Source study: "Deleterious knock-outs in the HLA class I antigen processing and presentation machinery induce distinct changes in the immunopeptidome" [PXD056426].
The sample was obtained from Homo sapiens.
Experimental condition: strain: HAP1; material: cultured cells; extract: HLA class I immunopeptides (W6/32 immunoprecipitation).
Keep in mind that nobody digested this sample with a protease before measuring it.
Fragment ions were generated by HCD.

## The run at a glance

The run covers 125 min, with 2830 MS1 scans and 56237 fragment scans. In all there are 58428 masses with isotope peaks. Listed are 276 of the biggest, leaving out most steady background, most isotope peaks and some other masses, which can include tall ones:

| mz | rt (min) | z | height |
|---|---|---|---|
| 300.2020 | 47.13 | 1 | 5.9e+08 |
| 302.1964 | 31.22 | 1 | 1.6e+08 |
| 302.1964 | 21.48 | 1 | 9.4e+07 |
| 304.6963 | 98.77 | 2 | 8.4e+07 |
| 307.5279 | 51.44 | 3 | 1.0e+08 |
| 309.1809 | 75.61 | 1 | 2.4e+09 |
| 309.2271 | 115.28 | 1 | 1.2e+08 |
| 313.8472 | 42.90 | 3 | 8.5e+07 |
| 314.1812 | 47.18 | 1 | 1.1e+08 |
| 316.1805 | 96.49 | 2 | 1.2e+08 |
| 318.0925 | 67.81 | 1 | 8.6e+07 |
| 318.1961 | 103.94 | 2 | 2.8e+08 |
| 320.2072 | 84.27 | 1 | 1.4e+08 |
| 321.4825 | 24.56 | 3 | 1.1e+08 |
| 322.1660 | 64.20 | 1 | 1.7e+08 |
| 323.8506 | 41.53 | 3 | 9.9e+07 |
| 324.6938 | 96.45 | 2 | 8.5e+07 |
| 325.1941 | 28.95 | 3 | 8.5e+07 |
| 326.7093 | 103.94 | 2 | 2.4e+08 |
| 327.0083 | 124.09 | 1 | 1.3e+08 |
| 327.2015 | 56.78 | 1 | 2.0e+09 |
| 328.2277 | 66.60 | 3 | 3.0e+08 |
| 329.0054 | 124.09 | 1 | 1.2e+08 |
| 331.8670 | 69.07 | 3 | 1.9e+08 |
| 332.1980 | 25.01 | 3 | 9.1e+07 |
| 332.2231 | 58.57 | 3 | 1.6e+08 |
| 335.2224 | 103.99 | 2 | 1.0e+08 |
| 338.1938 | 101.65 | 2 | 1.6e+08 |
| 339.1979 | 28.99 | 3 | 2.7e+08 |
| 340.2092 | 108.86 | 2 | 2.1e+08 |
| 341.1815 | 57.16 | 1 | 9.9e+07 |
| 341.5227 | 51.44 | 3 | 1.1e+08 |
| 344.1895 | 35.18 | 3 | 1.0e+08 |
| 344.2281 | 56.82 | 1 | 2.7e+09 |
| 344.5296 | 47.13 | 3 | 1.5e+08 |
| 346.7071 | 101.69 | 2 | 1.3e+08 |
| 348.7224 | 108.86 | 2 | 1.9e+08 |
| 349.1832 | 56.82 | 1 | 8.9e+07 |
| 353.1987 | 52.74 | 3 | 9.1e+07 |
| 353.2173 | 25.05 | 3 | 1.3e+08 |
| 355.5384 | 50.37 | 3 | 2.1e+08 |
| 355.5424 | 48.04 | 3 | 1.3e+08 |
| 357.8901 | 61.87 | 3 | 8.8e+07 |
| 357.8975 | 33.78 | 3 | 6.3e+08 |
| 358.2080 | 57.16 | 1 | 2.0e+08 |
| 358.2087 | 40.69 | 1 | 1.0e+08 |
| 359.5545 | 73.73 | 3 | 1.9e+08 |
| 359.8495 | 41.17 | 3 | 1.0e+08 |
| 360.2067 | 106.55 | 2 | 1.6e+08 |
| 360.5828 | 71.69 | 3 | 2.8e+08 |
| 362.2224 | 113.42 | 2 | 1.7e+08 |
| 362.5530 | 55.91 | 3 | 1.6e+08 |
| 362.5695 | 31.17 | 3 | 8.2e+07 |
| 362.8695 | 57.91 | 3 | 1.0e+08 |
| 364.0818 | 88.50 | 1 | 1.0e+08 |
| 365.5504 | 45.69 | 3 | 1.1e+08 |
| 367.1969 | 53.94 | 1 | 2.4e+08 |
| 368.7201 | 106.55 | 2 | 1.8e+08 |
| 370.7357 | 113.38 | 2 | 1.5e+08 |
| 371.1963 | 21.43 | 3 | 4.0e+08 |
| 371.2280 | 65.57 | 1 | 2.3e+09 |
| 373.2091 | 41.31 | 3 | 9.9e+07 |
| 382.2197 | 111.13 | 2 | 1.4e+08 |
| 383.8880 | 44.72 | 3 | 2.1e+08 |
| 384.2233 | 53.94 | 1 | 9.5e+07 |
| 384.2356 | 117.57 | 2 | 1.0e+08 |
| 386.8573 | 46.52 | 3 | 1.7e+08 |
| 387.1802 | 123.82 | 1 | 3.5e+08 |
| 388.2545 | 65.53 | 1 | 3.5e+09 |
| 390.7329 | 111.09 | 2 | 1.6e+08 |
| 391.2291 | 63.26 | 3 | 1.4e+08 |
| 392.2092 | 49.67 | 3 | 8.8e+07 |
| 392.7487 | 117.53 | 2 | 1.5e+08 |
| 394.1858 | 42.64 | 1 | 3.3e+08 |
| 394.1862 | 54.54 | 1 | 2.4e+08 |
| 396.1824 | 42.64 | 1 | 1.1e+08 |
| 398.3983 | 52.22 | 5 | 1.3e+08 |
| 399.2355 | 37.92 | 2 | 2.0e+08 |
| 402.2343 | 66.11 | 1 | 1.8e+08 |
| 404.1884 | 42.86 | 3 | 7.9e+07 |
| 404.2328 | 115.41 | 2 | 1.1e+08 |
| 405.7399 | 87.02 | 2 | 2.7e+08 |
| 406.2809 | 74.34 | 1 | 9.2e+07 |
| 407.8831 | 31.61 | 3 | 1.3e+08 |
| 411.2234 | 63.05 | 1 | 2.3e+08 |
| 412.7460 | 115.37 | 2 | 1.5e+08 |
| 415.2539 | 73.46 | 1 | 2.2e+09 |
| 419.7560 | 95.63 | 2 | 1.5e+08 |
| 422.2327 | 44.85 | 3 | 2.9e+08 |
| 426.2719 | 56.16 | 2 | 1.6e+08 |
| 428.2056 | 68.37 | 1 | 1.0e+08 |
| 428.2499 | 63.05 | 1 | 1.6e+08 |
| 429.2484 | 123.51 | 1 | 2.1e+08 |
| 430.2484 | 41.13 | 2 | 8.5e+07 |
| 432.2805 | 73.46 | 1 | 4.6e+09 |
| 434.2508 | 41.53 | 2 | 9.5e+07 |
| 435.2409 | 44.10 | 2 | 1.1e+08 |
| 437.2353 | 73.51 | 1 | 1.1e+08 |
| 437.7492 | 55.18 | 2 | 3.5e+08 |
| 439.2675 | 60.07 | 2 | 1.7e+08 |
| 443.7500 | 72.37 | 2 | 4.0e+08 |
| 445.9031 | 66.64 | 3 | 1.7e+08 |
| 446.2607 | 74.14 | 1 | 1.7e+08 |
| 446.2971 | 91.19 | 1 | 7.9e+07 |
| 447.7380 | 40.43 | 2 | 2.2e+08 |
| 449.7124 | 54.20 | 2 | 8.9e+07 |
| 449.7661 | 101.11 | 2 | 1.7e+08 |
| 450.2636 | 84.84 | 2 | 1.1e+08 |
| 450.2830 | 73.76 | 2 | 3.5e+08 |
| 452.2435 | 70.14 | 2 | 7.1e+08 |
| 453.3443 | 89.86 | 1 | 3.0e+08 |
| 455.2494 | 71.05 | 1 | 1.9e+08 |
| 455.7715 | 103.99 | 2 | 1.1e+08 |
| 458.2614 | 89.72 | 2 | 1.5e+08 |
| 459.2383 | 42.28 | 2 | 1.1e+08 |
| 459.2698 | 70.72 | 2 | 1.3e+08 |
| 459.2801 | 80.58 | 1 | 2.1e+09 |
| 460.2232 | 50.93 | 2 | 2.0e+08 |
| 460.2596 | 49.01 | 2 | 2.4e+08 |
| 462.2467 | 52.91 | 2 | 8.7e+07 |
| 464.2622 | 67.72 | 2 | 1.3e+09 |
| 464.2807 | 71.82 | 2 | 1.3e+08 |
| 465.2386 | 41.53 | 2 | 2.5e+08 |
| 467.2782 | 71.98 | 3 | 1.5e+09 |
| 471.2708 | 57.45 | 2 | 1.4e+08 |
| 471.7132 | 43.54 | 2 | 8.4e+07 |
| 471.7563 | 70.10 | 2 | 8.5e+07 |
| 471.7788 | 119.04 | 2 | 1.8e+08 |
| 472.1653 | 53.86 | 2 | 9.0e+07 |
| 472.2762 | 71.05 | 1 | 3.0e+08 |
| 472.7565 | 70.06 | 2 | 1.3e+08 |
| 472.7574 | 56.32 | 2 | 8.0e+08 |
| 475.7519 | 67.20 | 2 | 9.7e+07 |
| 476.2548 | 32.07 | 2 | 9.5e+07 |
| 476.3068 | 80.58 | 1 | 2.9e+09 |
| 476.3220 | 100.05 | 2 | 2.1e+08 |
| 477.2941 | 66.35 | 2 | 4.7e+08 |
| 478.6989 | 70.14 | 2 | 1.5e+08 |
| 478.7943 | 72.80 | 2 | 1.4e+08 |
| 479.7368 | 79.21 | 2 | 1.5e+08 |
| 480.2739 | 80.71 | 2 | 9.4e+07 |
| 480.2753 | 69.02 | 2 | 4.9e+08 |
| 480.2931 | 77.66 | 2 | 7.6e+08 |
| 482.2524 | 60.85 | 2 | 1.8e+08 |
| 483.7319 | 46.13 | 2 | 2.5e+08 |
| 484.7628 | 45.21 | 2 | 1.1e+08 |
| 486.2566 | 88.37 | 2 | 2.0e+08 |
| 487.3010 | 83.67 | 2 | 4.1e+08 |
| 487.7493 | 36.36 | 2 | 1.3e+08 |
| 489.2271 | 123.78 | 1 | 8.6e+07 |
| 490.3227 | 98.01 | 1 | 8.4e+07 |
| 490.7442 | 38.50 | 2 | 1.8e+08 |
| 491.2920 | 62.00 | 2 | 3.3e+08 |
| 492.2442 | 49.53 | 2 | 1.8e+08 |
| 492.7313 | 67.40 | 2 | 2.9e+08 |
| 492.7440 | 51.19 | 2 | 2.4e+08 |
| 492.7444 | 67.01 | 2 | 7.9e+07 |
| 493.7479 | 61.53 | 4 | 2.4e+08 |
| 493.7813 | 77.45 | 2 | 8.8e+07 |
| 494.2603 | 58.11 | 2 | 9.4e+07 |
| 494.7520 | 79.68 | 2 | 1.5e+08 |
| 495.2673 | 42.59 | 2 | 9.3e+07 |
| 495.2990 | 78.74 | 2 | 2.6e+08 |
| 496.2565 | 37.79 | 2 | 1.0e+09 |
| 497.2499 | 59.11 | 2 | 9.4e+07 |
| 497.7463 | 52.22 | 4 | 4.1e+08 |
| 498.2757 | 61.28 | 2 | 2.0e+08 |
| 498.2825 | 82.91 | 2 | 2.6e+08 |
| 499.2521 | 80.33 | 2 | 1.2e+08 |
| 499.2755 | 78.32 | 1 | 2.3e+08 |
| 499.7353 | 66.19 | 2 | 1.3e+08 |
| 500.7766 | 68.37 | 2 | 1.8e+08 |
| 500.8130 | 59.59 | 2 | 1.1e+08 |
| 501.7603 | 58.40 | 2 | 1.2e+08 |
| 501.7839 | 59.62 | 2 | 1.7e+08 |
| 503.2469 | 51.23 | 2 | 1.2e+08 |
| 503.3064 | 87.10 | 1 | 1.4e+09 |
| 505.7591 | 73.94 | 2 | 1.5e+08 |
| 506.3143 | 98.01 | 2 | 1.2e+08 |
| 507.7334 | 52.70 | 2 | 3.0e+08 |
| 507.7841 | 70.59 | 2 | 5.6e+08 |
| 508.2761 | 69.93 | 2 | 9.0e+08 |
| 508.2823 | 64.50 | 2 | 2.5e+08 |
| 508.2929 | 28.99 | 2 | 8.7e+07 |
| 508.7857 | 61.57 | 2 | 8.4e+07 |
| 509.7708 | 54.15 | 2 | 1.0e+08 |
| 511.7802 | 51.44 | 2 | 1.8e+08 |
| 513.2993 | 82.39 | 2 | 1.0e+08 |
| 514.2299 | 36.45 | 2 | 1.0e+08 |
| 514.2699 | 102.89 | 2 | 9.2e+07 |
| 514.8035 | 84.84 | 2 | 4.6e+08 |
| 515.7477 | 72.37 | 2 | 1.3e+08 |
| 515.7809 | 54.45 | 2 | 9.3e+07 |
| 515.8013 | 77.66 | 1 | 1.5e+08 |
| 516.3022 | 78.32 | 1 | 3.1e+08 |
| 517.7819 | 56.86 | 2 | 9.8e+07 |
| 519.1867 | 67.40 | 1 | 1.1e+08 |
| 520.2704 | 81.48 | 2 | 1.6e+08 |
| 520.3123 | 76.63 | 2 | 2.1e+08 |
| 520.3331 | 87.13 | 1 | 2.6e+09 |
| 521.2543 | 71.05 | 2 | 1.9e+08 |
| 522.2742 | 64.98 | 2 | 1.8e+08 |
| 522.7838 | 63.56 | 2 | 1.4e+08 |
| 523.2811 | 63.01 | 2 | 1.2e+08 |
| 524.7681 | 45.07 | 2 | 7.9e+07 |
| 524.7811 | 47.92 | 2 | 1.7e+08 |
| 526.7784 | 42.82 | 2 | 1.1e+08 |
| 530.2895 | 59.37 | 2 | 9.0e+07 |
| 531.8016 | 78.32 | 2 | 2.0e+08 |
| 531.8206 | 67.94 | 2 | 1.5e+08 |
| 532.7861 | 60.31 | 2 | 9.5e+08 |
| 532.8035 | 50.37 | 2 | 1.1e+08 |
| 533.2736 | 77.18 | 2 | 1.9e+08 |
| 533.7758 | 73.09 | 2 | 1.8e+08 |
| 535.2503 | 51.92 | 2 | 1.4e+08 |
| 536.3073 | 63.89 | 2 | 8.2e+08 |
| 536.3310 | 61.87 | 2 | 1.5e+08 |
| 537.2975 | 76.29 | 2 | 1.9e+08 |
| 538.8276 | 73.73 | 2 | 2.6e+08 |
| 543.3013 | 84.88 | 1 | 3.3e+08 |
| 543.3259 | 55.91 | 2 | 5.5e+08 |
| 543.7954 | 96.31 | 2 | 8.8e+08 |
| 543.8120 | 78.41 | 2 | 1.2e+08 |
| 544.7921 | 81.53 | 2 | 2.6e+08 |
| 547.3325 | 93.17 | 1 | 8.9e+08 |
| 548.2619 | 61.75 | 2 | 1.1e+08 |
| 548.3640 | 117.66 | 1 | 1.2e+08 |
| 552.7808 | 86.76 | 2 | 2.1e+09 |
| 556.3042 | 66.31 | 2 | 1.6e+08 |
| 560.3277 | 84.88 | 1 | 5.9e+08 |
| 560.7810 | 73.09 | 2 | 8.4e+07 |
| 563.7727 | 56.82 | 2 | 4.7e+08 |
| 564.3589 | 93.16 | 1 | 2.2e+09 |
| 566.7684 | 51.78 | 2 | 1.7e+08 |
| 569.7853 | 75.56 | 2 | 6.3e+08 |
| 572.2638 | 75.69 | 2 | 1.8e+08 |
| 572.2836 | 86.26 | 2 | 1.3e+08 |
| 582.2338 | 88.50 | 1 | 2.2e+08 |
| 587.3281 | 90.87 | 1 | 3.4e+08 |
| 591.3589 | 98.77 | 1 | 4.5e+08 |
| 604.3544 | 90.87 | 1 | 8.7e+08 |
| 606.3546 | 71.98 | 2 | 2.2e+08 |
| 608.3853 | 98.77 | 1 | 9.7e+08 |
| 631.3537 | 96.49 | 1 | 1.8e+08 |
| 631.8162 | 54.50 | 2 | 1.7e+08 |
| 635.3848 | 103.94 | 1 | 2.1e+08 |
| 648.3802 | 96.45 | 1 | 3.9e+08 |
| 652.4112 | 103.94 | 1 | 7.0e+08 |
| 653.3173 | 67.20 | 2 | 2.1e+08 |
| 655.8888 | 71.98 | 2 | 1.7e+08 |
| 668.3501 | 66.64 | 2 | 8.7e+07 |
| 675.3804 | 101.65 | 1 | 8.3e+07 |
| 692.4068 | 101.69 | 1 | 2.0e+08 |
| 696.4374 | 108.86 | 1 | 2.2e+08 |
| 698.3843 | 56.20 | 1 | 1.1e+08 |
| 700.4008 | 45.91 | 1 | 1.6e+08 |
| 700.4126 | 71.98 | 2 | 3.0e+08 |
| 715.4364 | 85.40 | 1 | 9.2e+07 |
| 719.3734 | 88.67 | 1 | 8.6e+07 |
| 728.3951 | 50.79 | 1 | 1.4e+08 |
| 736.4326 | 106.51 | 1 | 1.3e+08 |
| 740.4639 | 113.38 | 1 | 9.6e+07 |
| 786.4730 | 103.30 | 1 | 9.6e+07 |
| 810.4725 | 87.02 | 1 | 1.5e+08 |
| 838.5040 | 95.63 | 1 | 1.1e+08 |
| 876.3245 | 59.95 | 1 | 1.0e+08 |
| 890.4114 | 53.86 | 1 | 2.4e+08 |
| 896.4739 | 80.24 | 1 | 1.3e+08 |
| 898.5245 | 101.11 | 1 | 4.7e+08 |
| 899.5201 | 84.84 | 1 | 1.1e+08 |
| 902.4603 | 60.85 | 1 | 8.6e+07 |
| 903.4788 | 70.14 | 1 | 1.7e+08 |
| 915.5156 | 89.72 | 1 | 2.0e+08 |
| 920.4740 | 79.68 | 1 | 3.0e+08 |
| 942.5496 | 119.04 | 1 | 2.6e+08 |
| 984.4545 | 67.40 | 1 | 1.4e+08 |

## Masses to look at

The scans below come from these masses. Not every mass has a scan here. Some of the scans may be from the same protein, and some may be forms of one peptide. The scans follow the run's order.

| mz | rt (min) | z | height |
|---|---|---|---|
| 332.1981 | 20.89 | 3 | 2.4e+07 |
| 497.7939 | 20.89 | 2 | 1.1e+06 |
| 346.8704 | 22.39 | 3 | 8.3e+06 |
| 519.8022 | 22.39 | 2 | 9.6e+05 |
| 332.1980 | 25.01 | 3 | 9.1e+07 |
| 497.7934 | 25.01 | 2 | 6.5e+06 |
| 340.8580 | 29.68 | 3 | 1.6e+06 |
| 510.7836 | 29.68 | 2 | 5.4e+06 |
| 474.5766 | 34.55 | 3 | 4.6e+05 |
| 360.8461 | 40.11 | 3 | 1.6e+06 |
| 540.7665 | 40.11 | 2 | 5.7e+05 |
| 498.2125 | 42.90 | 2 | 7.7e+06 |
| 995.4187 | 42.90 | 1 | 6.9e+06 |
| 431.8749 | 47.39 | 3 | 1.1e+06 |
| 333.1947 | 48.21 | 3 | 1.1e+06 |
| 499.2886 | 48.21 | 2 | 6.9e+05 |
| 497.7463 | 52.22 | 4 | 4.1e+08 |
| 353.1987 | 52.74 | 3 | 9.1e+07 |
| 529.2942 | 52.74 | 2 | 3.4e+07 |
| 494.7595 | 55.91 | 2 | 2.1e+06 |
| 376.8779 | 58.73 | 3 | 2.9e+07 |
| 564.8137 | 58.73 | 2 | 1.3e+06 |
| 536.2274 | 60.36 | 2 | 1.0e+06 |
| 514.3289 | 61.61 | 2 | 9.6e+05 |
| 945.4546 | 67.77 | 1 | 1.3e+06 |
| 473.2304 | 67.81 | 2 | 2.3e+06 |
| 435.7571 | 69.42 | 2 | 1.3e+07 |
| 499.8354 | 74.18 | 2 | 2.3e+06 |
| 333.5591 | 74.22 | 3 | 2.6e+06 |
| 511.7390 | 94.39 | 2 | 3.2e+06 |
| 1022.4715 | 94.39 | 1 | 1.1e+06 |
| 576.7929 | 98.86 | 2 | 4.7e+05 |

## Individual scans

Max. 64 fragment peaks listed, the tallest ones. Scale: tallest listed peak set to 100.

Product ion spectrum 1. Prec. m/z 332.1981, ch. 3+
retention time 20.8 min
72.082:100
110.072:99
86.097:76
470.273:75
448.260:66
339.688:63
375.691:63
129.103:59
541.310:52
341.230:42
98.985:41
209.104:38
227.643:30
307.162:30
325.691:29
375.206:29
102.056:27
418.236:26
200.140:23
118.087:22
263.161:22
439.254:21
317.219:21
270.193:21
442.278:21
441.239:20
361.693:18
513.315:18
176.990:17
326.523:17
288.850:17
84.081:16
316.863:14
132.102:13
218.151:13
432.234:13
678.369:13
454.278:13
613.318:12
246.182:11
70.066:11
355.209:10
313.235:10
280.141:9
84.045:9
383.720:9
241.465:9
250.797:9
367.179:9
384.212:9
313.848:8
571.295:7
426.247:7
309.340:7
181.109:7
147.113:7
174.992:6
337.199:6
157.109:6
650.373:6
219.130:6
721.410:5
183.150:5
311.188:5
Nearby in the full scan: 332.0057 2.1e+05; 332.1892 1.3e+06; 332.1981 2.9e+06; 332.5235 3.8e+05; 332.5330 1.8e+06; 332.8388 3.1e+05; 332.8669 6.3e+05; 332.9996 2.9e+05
Labelled peaks: 72.082 imm. V, 84.045 imm. E-H2O, 84.081 imm. K-NH3, 86.097 imm. L/I, 102.056 imm. E, 110.072 imm. H, 118.087 y1, 181.109 int AH-CO, 200.140 int AK, 209.104 int AH, 219.130 y4-NH3++, 227.643 y4++, 246.182 y2, 263.161 y5++, 270.193 b2, 280.141 int AHA, 313.235 a3, 317.219 y3, 326.523 parent-NH3+++, 337.199 int HAK, 339.688 b6++, 341.230 b3, 375.206 b7++, 439.254 b8++, 442.278 a4, 454.278 y4, 470.273 b4, 513.315 a5, 541.310 b5, 650.373 a6, 678.369 b6
Sequences that fit:
1) RLAEAHAKV, probability 0.99
From: DNA replication licensing factor MCM4 (MCM4, P33991)

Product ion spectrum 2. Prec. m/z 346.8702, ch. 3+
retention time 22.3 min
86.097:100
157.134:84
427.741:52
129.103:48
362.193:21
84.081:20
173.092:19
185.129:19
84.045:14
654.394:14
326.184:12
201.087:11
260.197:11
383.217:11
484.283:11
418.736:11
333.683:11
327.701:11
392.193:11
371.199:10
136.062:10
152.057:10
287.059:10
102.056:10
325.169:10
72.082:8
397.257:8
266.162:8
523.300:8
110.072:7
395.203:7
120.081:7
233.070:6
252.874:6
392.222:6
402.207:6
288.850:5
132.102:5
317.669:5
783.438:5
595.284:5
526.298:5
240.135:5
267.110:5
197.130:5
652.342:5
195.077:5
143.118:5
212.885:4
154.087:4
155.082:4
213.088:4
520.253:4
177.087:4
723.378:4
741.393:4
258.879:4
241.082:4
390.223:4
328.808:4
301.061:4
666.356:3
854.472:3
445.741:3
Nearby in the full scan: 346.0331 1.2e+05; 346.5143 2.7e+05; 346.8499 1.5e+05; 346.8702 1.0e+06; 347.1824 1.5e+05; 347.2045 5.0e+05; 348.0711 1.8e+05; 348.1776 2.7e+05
Labelled peaks: 84.045 imm. E-H2O, 84.081 imm. K-NH3, 86.097 imm. L/I, 102.056 imm. E, 110.072 imm. H, 132.102 y1, 157.134 a2, 173.092 int AE-CO, 185.129 b2, 201.087 int AE, 260.197 y2, 266.162 int HK, 267.110 int EH, 327.701 y5++, 383.217 y6-H2O++, 392.222 y6++, 395.203 int KEH, 397.257 y3, 418.736 y7-H2O++, 427.741 y7++, 445.741 b8-NH3++, 484.283 y8++, 523.300 int KEHK, 526.298 y4, 654.394 y5, 783.438 y6, 854.472 y7
Sequences that fit:
1) ALAEKEHKL, probability 0.99
From: Regulation of nuclear pre-mRNA domain-containing protein 1A (RPRD1A, Q96P16)

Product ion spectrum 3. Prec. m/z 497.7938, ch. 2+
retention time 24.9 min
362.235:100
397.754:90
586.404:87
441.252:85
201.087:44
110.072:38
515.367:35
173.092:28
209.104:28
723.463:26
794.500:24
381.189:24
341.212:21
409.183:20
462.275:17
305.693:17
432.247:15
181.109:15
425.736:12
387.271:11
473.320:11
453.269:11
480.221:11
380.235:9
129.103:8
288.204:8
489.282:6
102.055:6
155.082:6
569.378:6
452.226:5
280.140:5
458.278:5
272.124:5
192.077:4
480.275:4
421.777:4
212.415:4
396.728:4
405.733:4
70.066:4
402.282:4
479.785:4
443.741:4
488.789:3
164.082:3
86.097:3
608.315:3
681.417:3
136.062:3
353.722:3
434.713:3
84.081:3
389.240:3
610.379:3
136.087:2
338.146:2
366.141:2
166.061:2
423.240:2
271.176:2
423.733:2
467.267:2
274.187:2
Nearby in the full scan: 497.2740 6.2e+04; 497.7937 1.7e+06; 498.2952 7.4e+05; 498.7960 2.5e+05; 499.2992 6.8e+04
Labelled peaks: 84.081 imm. K-NH3, 86.097 imm. L/I, 102.055 imm. E, 110.072 imm. H, 173.092 a2, 181.109 int AH-CO, 201.087 b2, 209.104 int AH, 271.176 y2-NH3, 272.124 b3, 280.140 int AHA, 288.204 y2, 338.146 int EAH, 353.722 y6-NH3++, 362.235 y6++, 381.189 a4, 387.271 y3, 389.240 y7-NH3++, 397.754 y7++, 409.183 b4, 423.240 b8-H2O++, 423.733 b8-NH3++, 432.247 b8++, 452.226 a5, 453.269 y8-H2O++, 462.275 y8++, 480.221 b5, 488.789 parent-H2O++, 489.282 parent-NH3++, 515.367 y4, 569.378 y5-NH3, 586.404 y5, 608.315 b6, 723.463 y6, 794.500 y7
Sequences that fit:
1) AEAHAKVRL, probability 0.99
From: DNA replication licensing factor MCM4 (MCM4, P33991)

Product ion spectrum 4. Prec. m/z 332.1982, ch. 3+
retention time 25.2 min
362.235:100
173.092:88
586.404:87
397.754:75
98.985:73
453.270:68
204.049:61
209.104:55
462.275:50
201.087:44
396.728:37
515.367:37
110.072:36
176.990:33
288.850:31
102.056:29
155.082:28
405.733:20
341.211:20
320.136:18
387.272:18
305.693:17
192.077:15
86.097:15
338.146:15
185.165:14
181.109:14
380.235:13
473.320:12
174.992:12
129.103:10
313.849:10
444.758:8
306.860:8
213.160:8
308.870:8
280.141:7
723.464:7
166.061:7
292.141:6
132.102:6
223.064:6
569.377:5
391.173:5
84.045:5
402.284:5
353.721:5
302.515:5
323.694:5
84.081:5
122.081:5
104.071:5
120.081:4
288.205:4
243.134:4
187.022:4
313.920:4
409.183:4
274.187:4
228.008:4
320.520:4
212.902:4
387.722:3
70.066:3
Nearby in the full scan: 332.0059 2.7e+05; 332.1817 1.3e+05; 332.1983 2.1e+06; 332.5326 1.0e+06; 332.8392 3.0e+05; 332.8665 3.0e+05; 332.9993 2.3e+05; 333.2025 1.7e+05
Same neutral mass as scan 3, at another charge and at about the same time. Recurring here: that scan's y2, y3, y4, y5, y6, y6++, y7++ and y8++.
Labelled peaks: 84.045 imm. E-H2O, 84.081 imm. K-NH3, 86.097 imm. L/I, 102.056 imm. E, 110.072 imm. H, 132.102 y1, 173.092 a2, 181.109 int AH-CO, 201.087 b2, 209.104 int AH, 280.141 int AHA, 288.205 y2, 320.136 int EAH-H2O, 338.146 int EAH, 353.721 y6-NH3++, 362.235 y6++, 387.272 y3, 391.173 b4-H2O, 397.754 y7++, 409.183 b4, 453.270 y8-H2O++, 462.275 y8++, 515.367 y4, 569.377 y5-NH3, 586.404 y5, 723.464 y6
Sequences that fit:
1) AEAHAKVRL, probability 0.99
From: DNA replication licensing factor MCM4 (MCM4, P33991)

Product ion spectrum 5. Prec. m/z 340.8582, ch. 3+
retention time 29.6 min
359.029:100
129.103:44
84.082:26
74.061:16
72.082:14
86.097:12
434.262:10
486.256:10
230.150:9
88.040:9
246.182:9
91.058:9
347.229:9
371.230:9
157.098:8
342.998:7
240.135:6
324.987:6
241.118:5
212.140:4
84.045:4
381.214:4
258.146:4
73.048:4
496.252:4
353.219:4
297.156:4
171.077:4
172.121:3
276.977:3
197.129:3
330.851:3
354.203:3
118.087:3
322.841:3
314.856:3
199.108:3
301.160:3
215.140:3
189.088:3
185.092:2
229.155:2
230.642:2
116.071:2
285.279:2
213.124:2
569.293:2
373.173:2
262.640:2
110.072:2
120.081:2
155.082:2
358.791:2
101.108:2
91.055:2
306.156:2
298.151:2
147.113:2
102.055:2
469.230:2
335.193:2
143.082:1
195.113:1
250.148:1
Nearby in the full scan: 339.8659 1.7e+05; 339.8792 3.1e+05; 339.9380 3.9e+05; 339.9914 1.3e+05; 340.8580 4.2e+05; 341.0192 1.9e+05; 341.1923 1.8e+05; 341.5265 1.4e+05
Labelled peaks: 72.082 imm. V, 74.061 imm. T, 84.045 imm. E-H2O, 84.082 imm. K-NH3, 86.097 imm. L/I, 88.040 imm. D, 101.108 a1, 102.055 imm. E, 118.087 y1, 229.155 y2-NH3, 230.150 a2, 240.135 b2-H2O, 241.118 b2-NH3, 246.182 y2, 258.146 b2, 347.229 y3, 353.219 b3-H2O, 354.203 b3-NH3, 371.230 b3, 434.262 y4, 469.230 b4-NH3, 486.256 b4, 569.293 b5-H2O
Sequences that fit:
1) KEIDTSTKV, probability 0.99
From: Retinoblastoma-associated protein (RB1, P06400)

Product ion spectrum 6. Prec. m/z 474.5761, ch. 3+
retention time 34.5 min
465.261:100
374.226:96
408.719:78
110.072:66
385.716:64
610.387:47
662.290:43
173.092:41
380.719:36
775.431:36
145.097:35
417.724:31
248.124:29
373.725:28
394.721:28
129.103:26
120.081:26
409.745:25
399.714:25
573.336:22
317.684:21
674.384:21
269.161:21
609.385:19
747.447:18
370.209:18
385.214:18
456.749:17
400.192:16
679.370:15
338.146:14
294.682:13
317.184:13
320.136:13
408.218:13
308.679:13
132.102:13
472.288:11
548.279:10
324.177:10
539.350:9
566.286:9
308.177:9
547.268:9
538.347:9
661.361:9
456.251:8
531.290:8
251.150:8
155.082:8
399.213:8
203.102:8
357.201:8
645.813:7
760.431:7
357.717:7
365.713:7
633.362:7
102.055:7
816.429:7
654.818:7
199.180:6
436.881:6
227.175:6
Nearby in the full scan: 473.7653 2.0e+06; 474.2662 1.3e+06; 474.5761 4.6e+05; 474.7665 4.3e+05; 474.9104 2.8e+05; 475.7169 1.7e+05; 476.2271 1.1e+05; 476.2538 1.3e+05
Labelled peaks: 102.055 imm. E, 120.081 imm. F, 132.102 y1, 380.719 y6++, 400.192 b3, 531.290 y4, 547.268 b4, 645.813 b10++, 662.290 b5, 760.431 y6
Sequences that fit:
1) RENFDTKRNEL, probability 0.90
From: EF-hand calcium-binding domain-containing protein 7 (EFCAB7, A8K855)

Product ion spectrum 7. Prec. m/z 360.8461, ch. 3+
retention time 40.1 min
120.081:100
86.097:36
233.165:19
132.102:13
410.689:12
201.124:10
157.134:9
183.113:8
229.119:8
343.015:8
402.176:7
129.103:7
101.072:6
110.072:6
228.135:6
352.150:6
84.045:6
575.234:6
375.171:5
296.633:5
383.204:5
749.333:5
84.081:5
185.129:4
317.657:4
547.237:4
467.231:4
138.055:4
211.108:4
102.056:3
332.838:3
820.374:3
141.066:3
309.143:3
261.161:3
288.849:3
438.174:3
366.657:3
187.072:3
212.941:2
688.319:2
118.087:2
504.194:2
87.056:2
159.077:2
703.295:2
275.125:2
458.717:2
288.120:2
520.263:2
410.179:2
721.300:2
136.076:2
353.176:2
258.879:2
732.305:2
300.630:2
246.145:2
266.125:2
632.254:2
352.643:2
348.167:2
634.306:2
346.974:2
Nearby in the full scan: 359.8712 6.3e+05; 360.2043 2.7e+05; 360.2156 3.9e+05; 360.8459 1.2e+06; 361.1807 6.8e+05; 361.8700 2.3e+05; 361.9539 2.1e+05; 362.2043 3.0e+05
Labelled peaks: 84.045 imm. Q-NH3, 86.097 imm. L/I, 87.056 imm. N, 101.072 imm. Q, 110.072 imm. H, 118.087 y1, 120.081 imm. F, 157.134 int LA-CO, 159.077 int AD-CO, 185.129 int LA, 187.072 int AD, 228.135 y2-H2O, 229.119 y2-NH3, 233.165 a2, 246.145 y2, 261.161 b2, 266.125 int HQ, 275.125 int HH, 309.143 y5-NH3++, 317.657 y5++, 366.657 y6-NH3++, 375.171 y6++, 383.204 y3, 402.176 y7-NH3++, 410.689 y7++, 438.174 int ADNH, 458.717 y8-NH3++, 467.231 y8++, 504.194 int DNHH, 520.263 y4, 634.306 y5, 732.305 y6-NH3, 749.333 y6, 820.374 y7
Sequences that fit:
1) FLADNHHQV, probability 0.99
From: Serine-protein kinase ATM (ATM, Q13315)

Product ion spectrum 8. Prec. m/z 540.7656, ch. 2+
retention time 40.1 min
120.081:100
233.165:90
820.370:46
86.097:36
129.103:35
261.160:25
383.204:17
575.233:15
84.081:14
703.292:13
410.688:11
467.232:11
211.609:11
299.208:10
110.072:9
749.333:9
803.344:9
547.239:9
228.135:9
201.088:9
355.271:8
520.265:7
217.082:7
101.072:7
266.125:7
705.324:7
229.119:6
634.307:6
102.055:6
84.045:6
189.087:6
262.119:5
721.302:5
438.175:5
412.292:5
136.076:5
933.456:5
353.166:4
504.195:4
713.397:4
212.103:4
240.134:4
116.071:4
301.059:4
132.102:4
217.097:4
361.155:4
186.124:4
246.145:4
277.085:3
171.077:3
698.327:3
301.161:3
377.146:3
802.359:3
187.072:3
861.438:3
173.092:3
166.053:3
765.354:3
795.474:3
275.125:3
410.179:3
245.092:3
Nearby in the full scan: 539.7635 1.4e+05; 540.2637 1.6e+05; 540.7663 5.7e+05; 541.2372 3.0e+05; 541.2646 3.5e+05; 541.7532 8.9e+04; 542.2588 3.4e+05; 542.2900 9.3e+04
The same neutral mass as scan 7, at another charge and at about the same time. Recurring here: scan 7's y2, y3, y4, y5, y6, y7, y7++ and y8++.
Labelled peaks: 84.045 imm. Q-NH3, 86.097 imm. L/I, 101.072 imm. Q, 110.072 imm. H, 120.081 imm. F, 187.072 int AD, 228.135 y2-H2O, 229.119 y2-NH3, 233.165 a2, 246.145 y2, 261.160 b2, 266.125 int HQ, 275.125 int HH, 383.204 y3, 410.688 y7++, 438.175 int ADNH, 467.232 y8++, 504.195 int DNHH, 520.265 y4, 634.307 y5, 698.327 b6, 749.333 y6, 802.359 y7-H2O, 803.344 y7-NH3, 820.370 y7, 933.456 y8
Sequences that fit:
1) FLADNHHQV, probability 0.99
From: Serine-protein kinase ATM (ATM, Q13315)

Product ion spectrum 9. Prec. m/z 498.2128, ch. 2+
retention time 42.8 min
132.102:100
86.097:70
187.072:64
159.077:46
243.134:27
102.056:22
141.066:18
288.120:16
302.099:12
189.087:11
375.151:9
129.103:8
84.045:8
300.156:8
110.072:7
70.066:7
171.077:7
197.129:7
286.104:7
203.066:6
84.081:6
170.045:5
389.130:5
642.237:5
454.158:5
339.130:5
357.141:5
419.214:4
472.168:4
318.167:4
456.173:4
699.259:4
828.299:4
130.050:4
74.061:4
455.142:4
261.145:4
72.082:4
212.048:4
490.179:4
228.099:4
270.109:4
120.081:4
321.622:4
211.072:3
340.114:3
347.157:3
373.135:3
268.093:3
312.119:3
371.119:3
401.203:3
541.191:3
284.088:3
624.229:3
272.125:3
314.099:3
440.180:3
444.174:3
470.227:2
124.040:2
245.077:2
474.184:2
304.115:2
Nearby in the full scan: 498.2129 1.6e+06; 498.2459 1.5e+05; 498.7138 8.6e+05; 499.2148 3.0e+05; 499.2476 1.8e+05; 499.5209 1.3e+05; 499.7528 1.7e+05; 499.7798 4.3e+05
Labelled peaks: 74.061 imm. T, 84.045 imm. E-H2O, 86.097 imm. L/I, 102.056 imm. E, 132.102 y1, 159.077 a2, 171.077 int ST-H2O, 187.072 b2, 189.087 int ST, 203.066 int DS, 243.134 y2-H2O, 245.077 int ED, 261.145 y2, 270.109 int TGE-H2O, 284.088 b3-H2O, 286.104 int DST-H2O, 288.120 int TGE, 300.156 y3-H2O, 302.099 b3, 304.115 int DST, 318.167 y3, 347.157 int TSTG, 371.119 b4-H2O, 375.151 int STGE, 389.130 b4, 401.203 y4-H2O, 419.214 y4, 472.168 b5-H2O, 490.179 b5
Sequences that fit:
1) GEDSTSTGEL, probability 0.99
From: DNA replication licensing factor MCM4 (MCM4, P33991)

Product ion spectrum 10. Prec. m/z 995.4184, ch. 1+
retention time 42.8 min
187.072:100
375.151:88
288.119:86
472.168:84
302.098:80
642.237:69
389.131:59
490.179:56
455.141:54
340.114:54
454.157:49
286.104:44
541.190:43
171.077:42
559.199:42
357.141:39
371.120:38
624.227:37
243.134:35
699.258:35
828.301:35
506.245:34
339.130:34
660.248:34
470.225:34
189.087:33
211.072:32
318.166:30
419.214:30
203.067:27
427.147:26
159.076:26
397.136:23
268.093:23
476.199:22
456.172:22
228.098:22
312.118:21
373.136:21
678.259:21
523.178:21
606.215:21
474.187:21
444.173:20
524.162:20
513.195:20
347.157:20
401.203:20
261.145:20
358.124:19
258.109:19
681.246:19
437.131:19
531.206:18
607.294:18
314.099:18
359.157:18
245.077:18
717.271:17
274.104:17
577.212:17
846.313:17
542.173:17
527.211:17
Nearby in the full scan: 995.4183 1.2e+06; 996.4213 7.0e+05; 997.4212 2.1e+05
Same neutral mass as scan 9, in a different charge state and at about the same time. Shared peaks include that scan's b2, b3, b4, b5, y2, y3 and y4.
Labelled peaks: 159.076 a2, 187.072 b2, 243.134 y2-H2O, 261.145 y2, 274.104 a3, 288.119 int TGE, 302.098 b3, 318.166 y3, 347.157 int TSTG, 375.151 int STGE, 389.131 b4, 401.203 y4-H2O, 419.214 y4, 472.168 b5-H2O, 490.179 b5, 506.245 y5, 559.199 b6-H2O, 577.212 b6, 607.294 y6, 660.248 b7-H2O, 678.259 b7, 717.271 b8-H2O, 846.313 b9-H2O
Sequences that fit:
1) GEDSTSTGEL, probability 0.99
From: DNA replication licensing factor MCM4 (MCM4, P33991)

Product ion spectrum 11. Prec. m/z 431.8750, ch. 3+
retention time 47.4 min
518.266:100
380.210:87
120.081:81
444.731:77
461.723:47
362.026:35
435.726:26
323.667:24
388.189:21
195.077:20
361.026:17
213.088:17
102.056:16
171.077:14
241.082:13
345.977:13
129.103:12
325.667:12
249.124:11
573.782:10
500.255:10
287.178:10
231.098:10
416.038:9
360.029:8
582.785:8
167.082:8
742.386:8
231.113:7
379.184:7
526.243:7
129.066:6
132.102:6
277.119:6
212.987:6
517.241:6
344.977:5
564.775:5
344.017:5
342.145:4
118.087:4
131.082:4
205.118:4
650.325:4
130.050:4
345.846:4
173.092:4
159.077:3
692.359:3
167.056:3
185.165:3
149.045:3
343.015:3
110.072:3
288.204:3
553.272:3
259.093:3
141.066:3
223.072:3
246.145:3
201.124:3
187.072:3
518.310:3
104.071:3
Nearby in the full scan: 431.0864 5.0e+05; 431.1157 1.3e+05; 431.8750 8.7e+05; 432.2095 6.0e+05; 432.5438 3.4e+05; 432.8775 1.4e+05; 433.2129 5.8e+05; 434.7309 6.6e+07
Labelled peaks: 102.056 a1, 120.081 imm. F, 132.102 y1, 159.077 int EG-CO, 187.072 int EG, 231.098 a2, 241.082 b2-H2O, 249.124 int EF-CO, 259.093 b2, 277.119 int EF, 287.178 y4++, 288.204 y2, 345.846 y8+++, 380.210 y6++, 435.726 y7-H2O++, 444.731 y7++, 518.266 y8++, 573.782 y9-H2O++, 582.785 y9++, 742.386 y6-NH3
Sequences that fit:
1) EEFEGERERL, probability 0.99
From: Golgin subfamily A member 3 (GOLGA3, Q08378)

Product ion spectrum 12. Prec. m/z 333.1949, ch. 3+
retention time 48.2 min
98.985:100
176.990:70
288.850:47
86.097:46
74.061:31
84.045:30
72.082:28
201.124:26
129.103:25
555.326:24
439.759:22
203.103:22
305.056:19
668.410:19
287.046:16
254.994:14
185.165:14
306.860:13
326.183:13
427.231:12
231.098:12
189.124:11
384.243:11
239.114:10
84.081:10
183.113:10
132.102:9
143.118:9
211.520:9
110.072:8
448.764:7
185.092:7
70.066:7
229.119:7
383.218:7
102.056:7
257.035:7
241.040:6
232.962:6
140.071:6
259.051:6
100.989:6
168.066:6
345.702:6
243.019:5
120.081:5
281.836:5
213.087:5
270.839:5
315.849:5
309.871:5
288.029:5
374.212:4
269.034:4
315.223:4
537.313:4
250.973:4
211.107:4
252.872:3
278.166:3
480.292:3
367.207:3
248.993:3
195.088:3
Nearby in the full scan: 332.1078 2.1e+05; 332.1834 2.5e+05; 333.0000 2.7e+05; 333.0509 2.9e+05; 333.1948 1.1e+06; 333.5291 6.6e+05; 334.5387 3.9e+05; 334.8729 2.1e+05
Labelled peaks: 72.082 imm. V, 74.061 a1, 84.045 imm. E-H2O, 84.081 imm. K-NH3, 86.097 imm. L/I, 102.056 imm. E, 110.072 imm. H, 132.102 y1, 189.124 y2, 203.103 a2, 213.087 b2-H2O, 231.098 b2, 278.166 y5++, 326.183 y3, 367.207 int KTH, 384.243 y7++, 427.231 y4, 439.759 y8-H2O++, 448.764 y8++, 480.292 int LKTH, 537.313 y5-H2O, 555.326 y5, 668.410 y6
Sequences that fit:
1) TEVLKTHGL, probability 0.99
From: Large ribosomal subunit protein uL13 (RPL13A, P40429)

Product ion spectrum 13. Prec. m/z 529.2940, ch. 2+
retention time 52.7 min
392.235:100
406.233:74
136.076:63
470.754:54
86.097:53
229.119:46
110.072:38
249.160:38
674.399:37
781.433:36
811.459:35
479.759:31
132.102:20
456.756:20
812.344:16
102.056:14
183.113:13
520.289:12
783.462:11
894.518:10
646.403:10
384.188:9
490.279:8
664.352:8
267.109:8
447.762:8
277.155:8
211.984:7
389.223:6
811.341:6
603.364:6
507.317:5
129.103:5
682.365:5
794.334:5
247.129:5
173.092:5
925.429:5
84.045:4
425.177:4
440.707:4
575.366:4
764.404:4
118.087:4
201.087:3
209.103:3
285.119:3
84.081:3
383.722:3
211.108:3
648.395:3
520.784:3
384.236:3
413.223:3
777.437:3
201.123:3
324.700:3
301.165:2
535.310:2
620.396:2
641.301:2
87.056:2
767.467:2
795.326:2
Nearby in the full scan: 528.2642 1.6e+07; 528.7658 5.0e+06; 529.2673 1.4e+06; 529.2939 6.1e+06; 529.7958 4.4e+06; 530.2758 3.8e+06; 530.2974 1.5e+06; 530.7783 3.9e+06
Labelled peaks: 84.045 imm. E-H2O, 86.097 imm. L/I, 102.056 imm. E, 110.072 imm. H, 118.087 y1, 136.076 imm. Y, 209.103 int AH, 229.119 y2-H2O, 247.129 y2, 249.160 a2, 267.109 int HE, 277.155 b2, 384.188 y3, 406.233 b7++, 447.762 y8++, 470.754 b8++, 490.279 b4, 520.289 parent-H2O++, 520.784 parent-NH3++, 575.366 a5, 603.364 b5, 646.403 a6, 674.399 b6, 764.404 y7-NH3, 781.433 y7, 783.462 a7, 811.459 b7, 894.518 y8
Sequences that fit:
1) YLGRLAHEV, probability 0.99
From: Large ribosomal subunit protein uL13 (RPL13A, P40429)

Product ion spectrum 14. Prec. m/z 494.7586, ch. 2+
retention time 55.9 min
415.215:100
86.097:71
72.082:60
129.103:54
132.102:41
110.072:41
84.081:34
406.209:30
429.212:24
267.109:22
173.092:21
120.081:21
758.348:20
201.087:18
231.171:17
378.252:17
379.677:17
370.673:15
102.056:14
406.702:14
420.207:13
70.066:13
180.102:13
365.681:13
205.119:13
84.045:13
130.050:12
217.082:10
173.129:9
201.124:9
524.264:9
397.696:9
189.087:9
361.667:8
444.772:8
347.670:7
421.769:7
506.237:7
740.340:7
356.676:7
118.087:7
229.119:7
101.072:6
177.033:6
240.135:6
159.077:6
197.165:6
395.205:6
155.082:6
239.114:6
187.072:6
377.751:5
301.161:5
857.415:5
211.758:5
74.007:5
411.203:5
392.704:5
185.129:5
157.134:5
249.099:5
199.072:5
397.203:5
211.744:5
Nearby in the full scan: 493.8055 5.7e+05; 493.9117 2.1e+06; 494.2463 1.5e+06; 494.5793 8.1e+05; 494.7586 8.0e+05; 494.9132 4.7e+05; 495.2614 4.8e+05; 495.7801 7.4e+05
Labelled peaks: 72.082 imm. V, 84.045 imm. E-H2O, 84.081 imm. K-NH3, 86.097 imm. L/I, 102.056 imm. E, 110.072 imm. H, 120.081 imm. F, 132.102 y1, 189.087 int SE-CO, 199.072 int SE-H2O, 201.124 int EV-CO, 217.082 int SE, 229.119 int EV, 231.171 y2, 239.114 a2, 249.099 b2-H2O, 267.109 b2, 370.673 b6-H2O++, 379.677 b6++, 395.205 b3, 420.207 b7-H2O++, 429.212 b7++, 524.264 b4-H2O, 740.340 b6-H2O, 758.348 b6, 857.415 b7
Sequences that fit:
1) HEKFSEVL, probability 0.90
From: Creatine kinase B-type (CKB, P12277)

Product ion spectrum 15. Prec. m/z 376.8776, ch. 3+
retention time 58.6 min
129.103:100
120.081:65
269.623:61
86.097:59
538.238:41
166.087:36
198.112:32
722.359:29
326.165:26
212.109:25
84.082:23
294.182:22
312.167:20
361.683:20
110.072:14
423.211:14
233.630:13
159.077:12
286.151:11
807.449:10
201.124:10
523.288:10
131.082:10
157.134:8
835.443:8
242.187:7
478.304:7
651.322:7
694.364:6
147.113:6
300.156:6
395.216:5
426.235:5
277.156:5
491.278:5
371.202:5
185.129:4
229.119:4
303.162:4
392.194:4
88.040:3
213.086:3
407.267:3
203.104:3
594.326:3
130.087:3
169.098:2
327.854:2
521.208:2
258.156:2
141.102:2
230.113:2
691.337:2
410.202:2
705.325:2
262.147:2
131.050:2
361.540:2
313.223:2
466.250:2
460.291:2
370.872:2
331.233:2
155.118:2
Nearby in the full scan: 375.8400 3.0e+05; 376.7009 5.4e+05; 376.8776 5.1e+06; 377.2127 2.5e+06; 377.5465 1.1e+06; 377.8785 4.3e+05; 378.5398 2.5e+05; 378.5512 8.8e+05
Labelled peaks: 84.082 imm. K-NH3, 86.097 imm. L/I, 88.040 imm. D, 110.072 imm. H, 120.081 imm. F, 157.134 int IA-CO, 166.087 y1, 185.129 int IA, 201.124 int DI-CO, 203.104 b3-H2O++, 212.109 b3++, 229.119 int DI, 242.187 int IK, 258.156 a2, 269.623 b4++, 277.156 y2-NH3, 286.151 b2, 294.182 y2, 300.156 int DIA, 313.223 int AIK, 326.165 b5++, 361.683 b6++, 370.872 parent-H2O+++, 371.202 parent-NH3+++, 395.216 a3, 407.267 y3, 423.211 b3, 460.291 y4-H2O, 478.304 y4, 521.208 b4-NH3, 538.238 b4, 651.322 b5, 694.364 a6, 722.359 b6, 807.449 a7, 835.443 b7
Sequences that fit:
1) REHDIAIKF, probability 0.99
From: Cell division cycle protein 27 homolog (CDC27, P30260)

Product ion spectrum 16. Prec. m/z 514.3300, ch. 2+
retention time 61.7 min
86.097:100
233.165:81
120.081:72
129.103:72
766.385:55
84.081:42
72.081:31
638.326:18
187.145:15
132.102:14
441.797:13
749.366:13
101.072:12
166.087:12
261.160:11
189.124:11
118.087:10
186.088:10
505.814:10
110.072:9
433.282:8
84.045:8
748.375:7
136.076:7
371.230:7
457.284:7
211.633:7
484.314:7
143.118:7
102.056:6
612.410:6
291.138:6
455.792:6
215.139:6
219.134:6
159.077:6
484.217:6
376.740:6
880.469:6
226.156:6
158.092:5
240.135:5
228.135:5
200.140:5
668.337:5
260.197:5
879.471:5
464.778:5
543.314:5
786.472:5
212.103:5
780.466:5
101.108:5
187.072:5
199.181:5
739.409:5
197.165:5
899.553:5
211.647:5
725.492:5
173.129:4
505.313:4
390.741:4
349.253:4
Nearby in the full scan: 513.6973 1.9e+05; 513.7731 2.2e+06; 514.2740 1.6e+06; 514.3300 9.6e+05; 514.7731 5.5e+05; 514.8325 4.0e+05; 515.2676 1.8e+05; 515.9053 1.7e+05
Labelled peaks: 72.081 imm. V, 84.045 imm. E-H2O, 84.081 imm. K-NH3, 86.097 imm. L/I, 101.108 a1, 102.056 imm. E, 118.087 y1, 189.124 y2, 371.230 b3, 455.792 b8++, 484.314 int LEKI, 505.814 parent-NH3++, 612.410 b5, 725.492 b6, 786.472 y7, 899.553 y8
Sequences that fit:
1) KLEKIINAV, probability 0.99
From: DNA polymerase epsilon subunit 2 (POLE2, P56282)

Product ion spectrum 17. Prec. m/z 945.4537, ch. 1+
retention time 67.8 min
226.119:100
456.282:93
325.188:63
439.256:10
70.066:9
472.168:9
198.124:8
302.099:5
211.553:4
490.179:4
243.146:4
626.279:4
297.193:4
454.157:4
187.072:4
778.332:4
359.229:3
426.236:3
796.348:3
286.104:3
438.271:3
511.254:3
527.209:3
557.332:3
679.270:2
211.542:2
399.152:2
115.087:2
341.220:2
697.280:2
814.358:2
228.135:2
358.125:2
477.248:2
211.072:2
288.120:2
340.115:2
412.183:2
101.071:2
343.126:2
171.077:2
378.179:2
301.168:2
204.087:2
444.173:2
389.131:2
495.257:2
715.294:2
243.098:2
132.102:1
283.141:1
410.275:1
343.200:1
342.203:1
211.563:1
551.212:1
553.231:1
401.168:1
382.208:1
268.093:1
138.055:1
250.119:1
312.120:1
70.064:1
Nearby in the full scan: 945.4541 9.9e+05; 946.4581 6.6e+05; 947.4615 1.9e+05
Labelled peaks: 70.066 imm. P, 101.071 imm. Q, 132.102 y1, 187.072 b2, 302.099 b3, 325.188 int PQV, 341.220 y3-H2O, 359.229 y3, 389.131 b4, 401.168 int DSTP, 426.236 int TPQV, 438.271 y4-H2O, 439.256 y4-NH3, 456.282 y4, 472.168 b5-H2O, 490.179 b5, 557.332 y5, 697.280 b7-H2O, 715.294 b7, 796.348 b8-H2O, 814.358 b8
Sequences that fit:
1) GEDSTPQVL, probability 0.99
From: Gamma-tubulin complex component 5 (TUBGCP5, Q96RT8)

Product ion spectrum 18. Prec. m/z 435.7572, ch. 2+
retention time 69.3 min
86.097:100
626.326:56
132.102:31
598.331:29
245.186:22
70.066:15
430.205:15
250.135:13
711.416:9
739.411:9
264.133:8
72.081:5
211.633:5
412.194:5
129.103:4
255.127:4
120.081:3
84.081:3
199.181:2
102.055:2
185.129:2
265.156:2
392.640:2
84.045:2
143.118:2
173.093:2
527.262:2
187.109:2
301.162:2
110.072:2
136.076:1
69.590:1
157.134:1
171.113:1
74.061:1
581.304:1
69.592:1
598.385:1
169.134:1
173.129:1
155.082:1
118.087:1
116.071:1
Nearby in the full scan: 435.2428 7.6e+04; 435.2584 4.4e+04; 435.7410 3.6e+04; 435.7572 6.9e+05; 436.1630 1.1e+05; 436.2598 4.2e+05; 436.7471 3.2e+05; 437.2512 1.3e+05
Labelled peaks: 70.066 imm. P, 72.081 imm. V, 84.045 imm. E-H2O, 86.097 imm. L/I, 102.055 imm. E, 132.102 y1, 245.186 y2, 255.127 b5-H2O++, 264.133 b5++, 412.194 b4-H2O, 430.205 b4, 527.262 b5, 598.331 a6, 626.326 b6, 711.416 a7, 739.411 b7
Sequences that fit:
1) REGSPVLL, probability 0.90
From: Dolichyl-diphosphooligosaccharide--protein glycosyltransferase subunit STT3A (STT3A, P46977)

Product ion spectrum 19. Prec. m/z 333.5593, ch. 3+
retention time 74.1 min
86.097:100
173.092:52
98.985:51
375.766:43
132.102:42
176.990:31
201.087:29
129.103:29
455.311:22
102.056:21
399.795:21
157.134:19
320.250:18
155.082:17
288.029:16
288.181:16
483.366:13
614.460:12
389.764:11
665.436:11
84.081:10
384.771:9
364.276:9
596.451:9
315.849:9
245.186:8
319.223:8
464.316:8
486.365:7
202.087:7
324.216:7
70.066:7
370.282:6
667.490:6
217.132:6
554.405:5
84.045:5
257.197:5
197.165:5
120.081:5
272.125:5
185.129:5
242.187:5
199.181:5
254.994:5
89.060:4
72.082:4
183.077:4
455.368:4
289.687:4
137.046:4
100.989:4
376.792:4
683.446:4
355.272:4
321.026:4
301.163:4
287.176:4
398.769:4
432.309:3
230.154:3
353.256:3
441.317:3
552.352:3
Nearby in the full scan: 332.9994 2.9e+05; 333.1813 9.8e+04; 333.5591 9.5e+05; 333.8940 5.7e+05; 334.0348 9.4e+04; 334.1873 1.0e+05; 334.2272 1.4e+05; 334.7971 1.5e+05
Labelled peaks: 84.045 imm. E-H2O, 84.081 imm. K-NH3, 86.097 imm. L/I, 102.056 imm. E, 132.102 y1, 173.092 a2, 183.077 b2-H2O, 201.087 b2, 245.186 y2, 272.125 b3, 355.272 int KLI, 364.276 y6++, 370.282 int LKK, 399.795 y7++, 441.317 int ALKK, 455.311 y8-H2O++, 464.316 y8++, 483.366 int LKKL, 486.365 y4, 614.460 y5
Sequences that fit:
1) AEALKKLIL, probability 0.99
From: DNA replication licensing factor MCM4 (MCM4, P33991)

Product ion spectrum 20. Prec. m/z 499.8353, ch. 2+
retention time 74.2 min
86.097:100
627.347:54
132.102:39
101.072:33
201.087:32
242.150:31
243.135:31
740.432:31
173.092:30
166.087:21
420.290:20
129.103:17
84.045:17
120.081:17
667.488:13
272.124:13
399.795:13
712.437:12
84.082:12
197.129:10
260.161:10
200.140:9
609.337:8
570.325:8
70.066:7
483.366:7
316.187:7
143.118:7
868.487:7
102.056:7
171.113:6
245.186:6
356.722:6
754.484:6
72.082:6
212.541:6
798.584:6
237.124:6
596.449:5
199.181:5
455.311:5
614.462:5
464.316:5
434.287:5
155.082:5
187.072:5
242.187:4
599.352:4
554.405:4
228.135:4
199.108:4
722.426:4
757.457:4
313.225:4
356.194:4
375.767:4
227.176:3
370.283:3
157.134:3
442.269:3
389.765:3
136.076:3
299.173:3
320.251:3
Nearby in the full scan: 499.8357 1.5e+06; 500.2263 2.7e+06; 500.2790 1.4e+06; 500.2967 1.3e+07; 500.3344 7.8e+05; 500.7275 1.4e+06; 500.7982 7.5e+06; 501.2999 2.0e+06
The same neutral mass as scan 19, at another charge and at about the same time. The peaks in common include scan 19's b2, b3, y1, y2, y5, y7++ and y8++.
Labelled peaks: 84.045 imm. E-H2O, 84.082 imm. K-NH3, 86.097 imm. L/I, 102.056 imm. E, 132.102 y1, 173.092 a2, 201.087 b2, 227.176 y2-H2O, 245.186 y2, 272.124 b3, 313.225 int ALK, 370.283 int LKK, 399.795 y7++, 434.287 b8++, 442.269 int EALK, 455.311 y8-H2O++, 464.316 y8++, 483.366 int LKKL, 614.462 y5, 754.484 b7, 798.584 y7
Sequences that fit:
1) AEALKKLIL, probability 0.99
From: DNA replication licensing factor MCM4 (MCM4, P33991)

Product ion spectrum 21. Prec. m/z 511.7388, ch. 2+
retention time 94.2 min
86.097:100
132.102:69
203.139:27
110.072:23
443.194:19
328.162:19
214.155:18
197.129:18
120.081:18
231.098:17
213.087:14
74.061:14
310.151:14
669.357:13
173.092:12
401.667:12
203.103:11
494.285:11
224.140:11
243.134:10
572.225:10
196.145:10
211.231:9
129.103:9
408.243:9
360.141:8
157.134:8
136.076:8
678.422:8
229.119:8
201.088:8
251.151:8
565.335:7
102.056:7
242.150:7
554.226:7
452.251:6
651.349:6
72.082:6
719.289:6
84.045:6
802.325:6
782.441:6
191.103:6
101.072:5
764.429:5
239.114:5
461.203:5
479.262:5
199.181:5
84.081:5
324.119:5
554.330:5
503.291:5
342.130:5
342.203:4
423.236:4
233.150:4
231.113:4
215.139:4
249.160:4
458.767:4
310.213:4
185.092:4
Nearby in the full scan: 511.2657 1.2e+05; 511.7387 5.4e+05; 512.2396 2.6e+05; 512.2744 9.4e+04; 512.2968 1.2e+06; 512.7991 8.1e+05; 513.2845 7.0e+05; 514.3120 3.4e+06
Labelled peaks: 74.061 a1, 84.045 imm. E-H2O, 86.097 imm. L/I, 102.056 imm. E, 120.081 imm. F, 132.102 y1, 173.092 int TA, 203.103 a2, 203.139 y2, 213.087 b2-H2O, 231.098 b2, 342.130 b3-H2O, 360.141 b3, 461.203 int PDFT, 572.225 b5, 719.289 b6, 802.325 b7-H2O
Sequences that fit:
1) TEEPDFTAL, probability 0.99
From: Retinoblastoma-associated protein (RB1, P06400)

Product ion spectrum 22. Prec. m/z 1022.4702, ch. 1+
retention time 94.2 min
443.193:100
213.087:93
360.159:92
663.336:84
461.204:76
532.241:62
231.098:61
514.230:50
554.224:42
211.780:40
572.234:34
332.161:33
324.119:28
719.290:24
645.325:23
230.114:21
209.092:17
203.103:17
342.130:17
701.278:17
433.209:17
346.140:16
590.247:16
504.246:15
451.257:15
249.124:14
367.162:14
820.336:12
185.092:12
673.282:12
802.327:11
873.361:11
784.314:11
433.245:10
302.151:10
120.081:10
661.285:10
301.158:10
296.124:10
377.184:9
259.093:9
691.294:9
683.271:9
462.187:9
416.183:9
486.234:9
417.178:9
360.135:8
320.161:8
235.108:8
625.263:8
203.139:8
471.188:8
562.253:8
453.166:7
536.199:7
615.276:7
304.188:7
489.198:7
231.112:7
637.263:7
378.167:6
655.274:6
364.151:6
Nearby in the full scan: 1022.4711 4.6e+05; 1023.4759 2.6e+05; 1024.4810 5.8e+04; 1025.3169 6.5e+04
Same neutral mass as scan 21, in a different charge state and at about the same time. Shared peaks include that scan's b2, b6 and y2.
Labelled peaks: 120.081 imm. F, 203.103 a2, 203.139 y2, 231.098 b2, 302.151 int FTA-H2O, 304.188 y3, 320.161 int FTA, 324.119 int EPD-H2O, 342.130 int EPD, 346.140 int DFT-H2O, 360.159 int PDF, 364.151 int DFT, 433.245 y4-H2O, 451.257 y4, 461.204 int PDFT, 489.198 int EPDF, 532.241 int PDFTA, 645.325 y6-H2O, 663.336 y6, 691.294 a6, 701.278 b6-H2O, 719.290 b6, 802.327 b7-H2O, 820.336 b7, 873.361 b8-H2O
Sequences that fit:
1) TEEPDFTAL, probability 0.99
From: Retinoblastoma-associated protein (RB1, P06400)

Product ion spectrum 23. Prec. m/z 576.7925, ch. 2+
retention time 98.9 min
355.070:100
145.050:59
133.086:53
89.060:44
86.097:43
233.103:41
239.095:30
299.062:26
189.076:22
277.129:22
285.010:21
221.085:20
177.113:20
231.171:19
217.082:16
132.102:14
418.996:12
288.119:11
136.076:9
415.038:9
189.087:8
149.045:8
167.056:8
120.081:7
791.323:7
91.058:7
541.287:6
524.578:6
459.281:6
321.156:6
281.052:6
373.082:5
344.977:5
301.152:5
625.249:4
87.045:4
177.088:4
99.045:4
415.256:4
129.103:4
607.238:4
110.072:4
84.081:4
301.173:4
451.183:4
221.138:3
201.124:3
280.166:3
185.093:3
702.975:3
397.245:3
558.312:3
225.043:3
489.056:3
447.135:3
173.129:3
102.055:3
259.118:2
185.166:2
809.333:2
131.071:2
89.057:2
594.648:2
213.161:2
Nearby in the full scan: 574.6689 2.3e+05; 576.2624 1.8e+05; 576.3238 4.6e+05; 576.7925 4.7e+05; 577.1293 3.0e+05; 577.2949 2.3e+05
Labelled peaks: 86.097 imm. L/I, 102.055 imm. E, 132.102 y1, 136.076 imm. Y, 189.087 a2, 213.161 y2-H2O, 217.082 b2, 231.171 y2, 288.119 b3, 451.183 b4, 607.238 b6-H2O, 625.249 b6, 791.323 b8-H2O, 809.333 b8
Sequences that fit:
1) SEAYSSPSIVL, probability 0.99
From: Dolichyl-diphosphooligosaccharide--protein glycosyltransferase subunit STT3A (STT3A, P46977)

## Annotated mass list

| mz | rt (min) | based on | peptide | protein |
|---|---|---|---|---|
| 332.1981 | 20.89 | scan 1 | RLAEAHAKV | MCM4 |
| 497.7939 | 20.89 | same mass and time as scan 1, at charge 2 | RLAEAHAKV | MCM4 |
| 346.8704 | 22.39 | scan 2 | ALAEKEHKL | RPRD1A |
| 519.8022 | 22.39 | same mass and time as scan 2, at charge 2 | ALAEKEHKL | RPRD1A |
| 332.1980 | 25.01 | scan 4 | AEAHAKVRL | MCM4 |
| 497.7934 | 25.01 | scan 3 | AEAHAKVRL | MCM4 |
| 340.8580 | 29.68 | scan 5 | KEIDTSTKV | RB1 |
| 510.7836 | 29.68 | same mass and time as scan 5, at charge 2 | KEIDTSTKV | RB1 |
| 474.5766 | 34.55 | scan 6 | RENFDTKRNEL | EFCAB7 |
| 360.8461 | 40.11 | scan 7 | FLADNHHQV | ATM |
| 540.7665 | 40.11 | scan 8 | FLADNHHQV | ATM |
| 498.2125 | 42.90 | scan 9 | GEDSTSTGEL | MCM4 |
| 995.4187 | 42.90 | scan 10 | GEDSTSTGEL | MCM4 |
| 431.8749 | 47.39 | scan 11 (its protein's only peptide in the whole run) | EEFEGERERL | GOLGA3 (rests on one peptide) |
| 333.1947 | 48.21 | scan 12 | TEVLKTHGL | RPL13A |
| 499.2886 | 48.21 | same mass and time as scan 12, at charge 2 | TEVLKTHGL | RPL13A |
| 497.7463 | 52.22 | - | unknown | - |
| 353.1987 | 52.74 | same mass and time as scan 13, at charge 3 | YLGRLAHEV | RPL13A |
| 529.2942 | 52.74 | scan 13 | YLGRLAHEV | RPL13A |
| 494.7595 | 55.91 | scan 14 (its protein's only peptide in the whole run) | HEKFSEVL | CKB (rests on one peptide) |
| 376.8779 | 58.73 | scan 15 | REHDIAIKF | CDC27 |
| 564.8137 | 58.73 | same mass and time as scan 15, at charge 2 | REHDIAIKF | CDC27 |
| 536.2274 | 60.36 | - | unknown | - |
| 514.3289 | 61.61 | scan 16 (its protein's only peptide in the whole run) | KLEKIINAV | POLE2 (rests on one peptide) |
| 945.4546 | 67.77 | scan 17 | GEDSTPQVL | TUBGCP5 |
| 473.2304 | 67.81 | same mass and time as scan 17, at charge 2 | GEDSTPQVL | TUBGCP5 |
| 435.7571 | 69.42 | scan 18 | REGSPVLL | STT3A |
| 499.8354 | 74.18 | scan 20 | AEALKKLIL | MCM4 |
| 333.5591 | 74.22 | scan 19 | AEALKKLIL | MCM4 |
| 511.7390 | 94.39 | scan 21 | TEEPDFTAL | RB1 |
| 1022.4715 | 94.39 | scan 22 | TEEPDFTAL | RB1 |
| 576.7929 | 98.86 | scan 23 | SEAYSSPSIVL | STT3A |

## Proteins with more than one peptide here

- Scans 1, 3, 4, 9, 10, 19 and 20: 4 peptides of DNA replication licensing factor MCM4 (MCM4, P33991). These scans cover residues 39-48, 739-749 and 802-810 of its 863 residues.
- Scans 5, 21 and 22: 2 peptides of Retinoblastoma-associated protein (RB1, P06400). These scans cover residues 52-60 and 136-144 of its 928 residues.
- Scans 12 and 13: 2 peptides of Large ribosomal subunit protein uL13 (RPL13A, P40429). These scans cover residues 137-145 and 193-201 of its 203 residues.
- Scans 18 and 23: 2 peptides of Dolichyl-diphosphooligosaccharide--protein glycosyltransferase subunit STT3A (STT3A, P46977). These scans cover residues 480-490 and 628-635 of its 705 residues.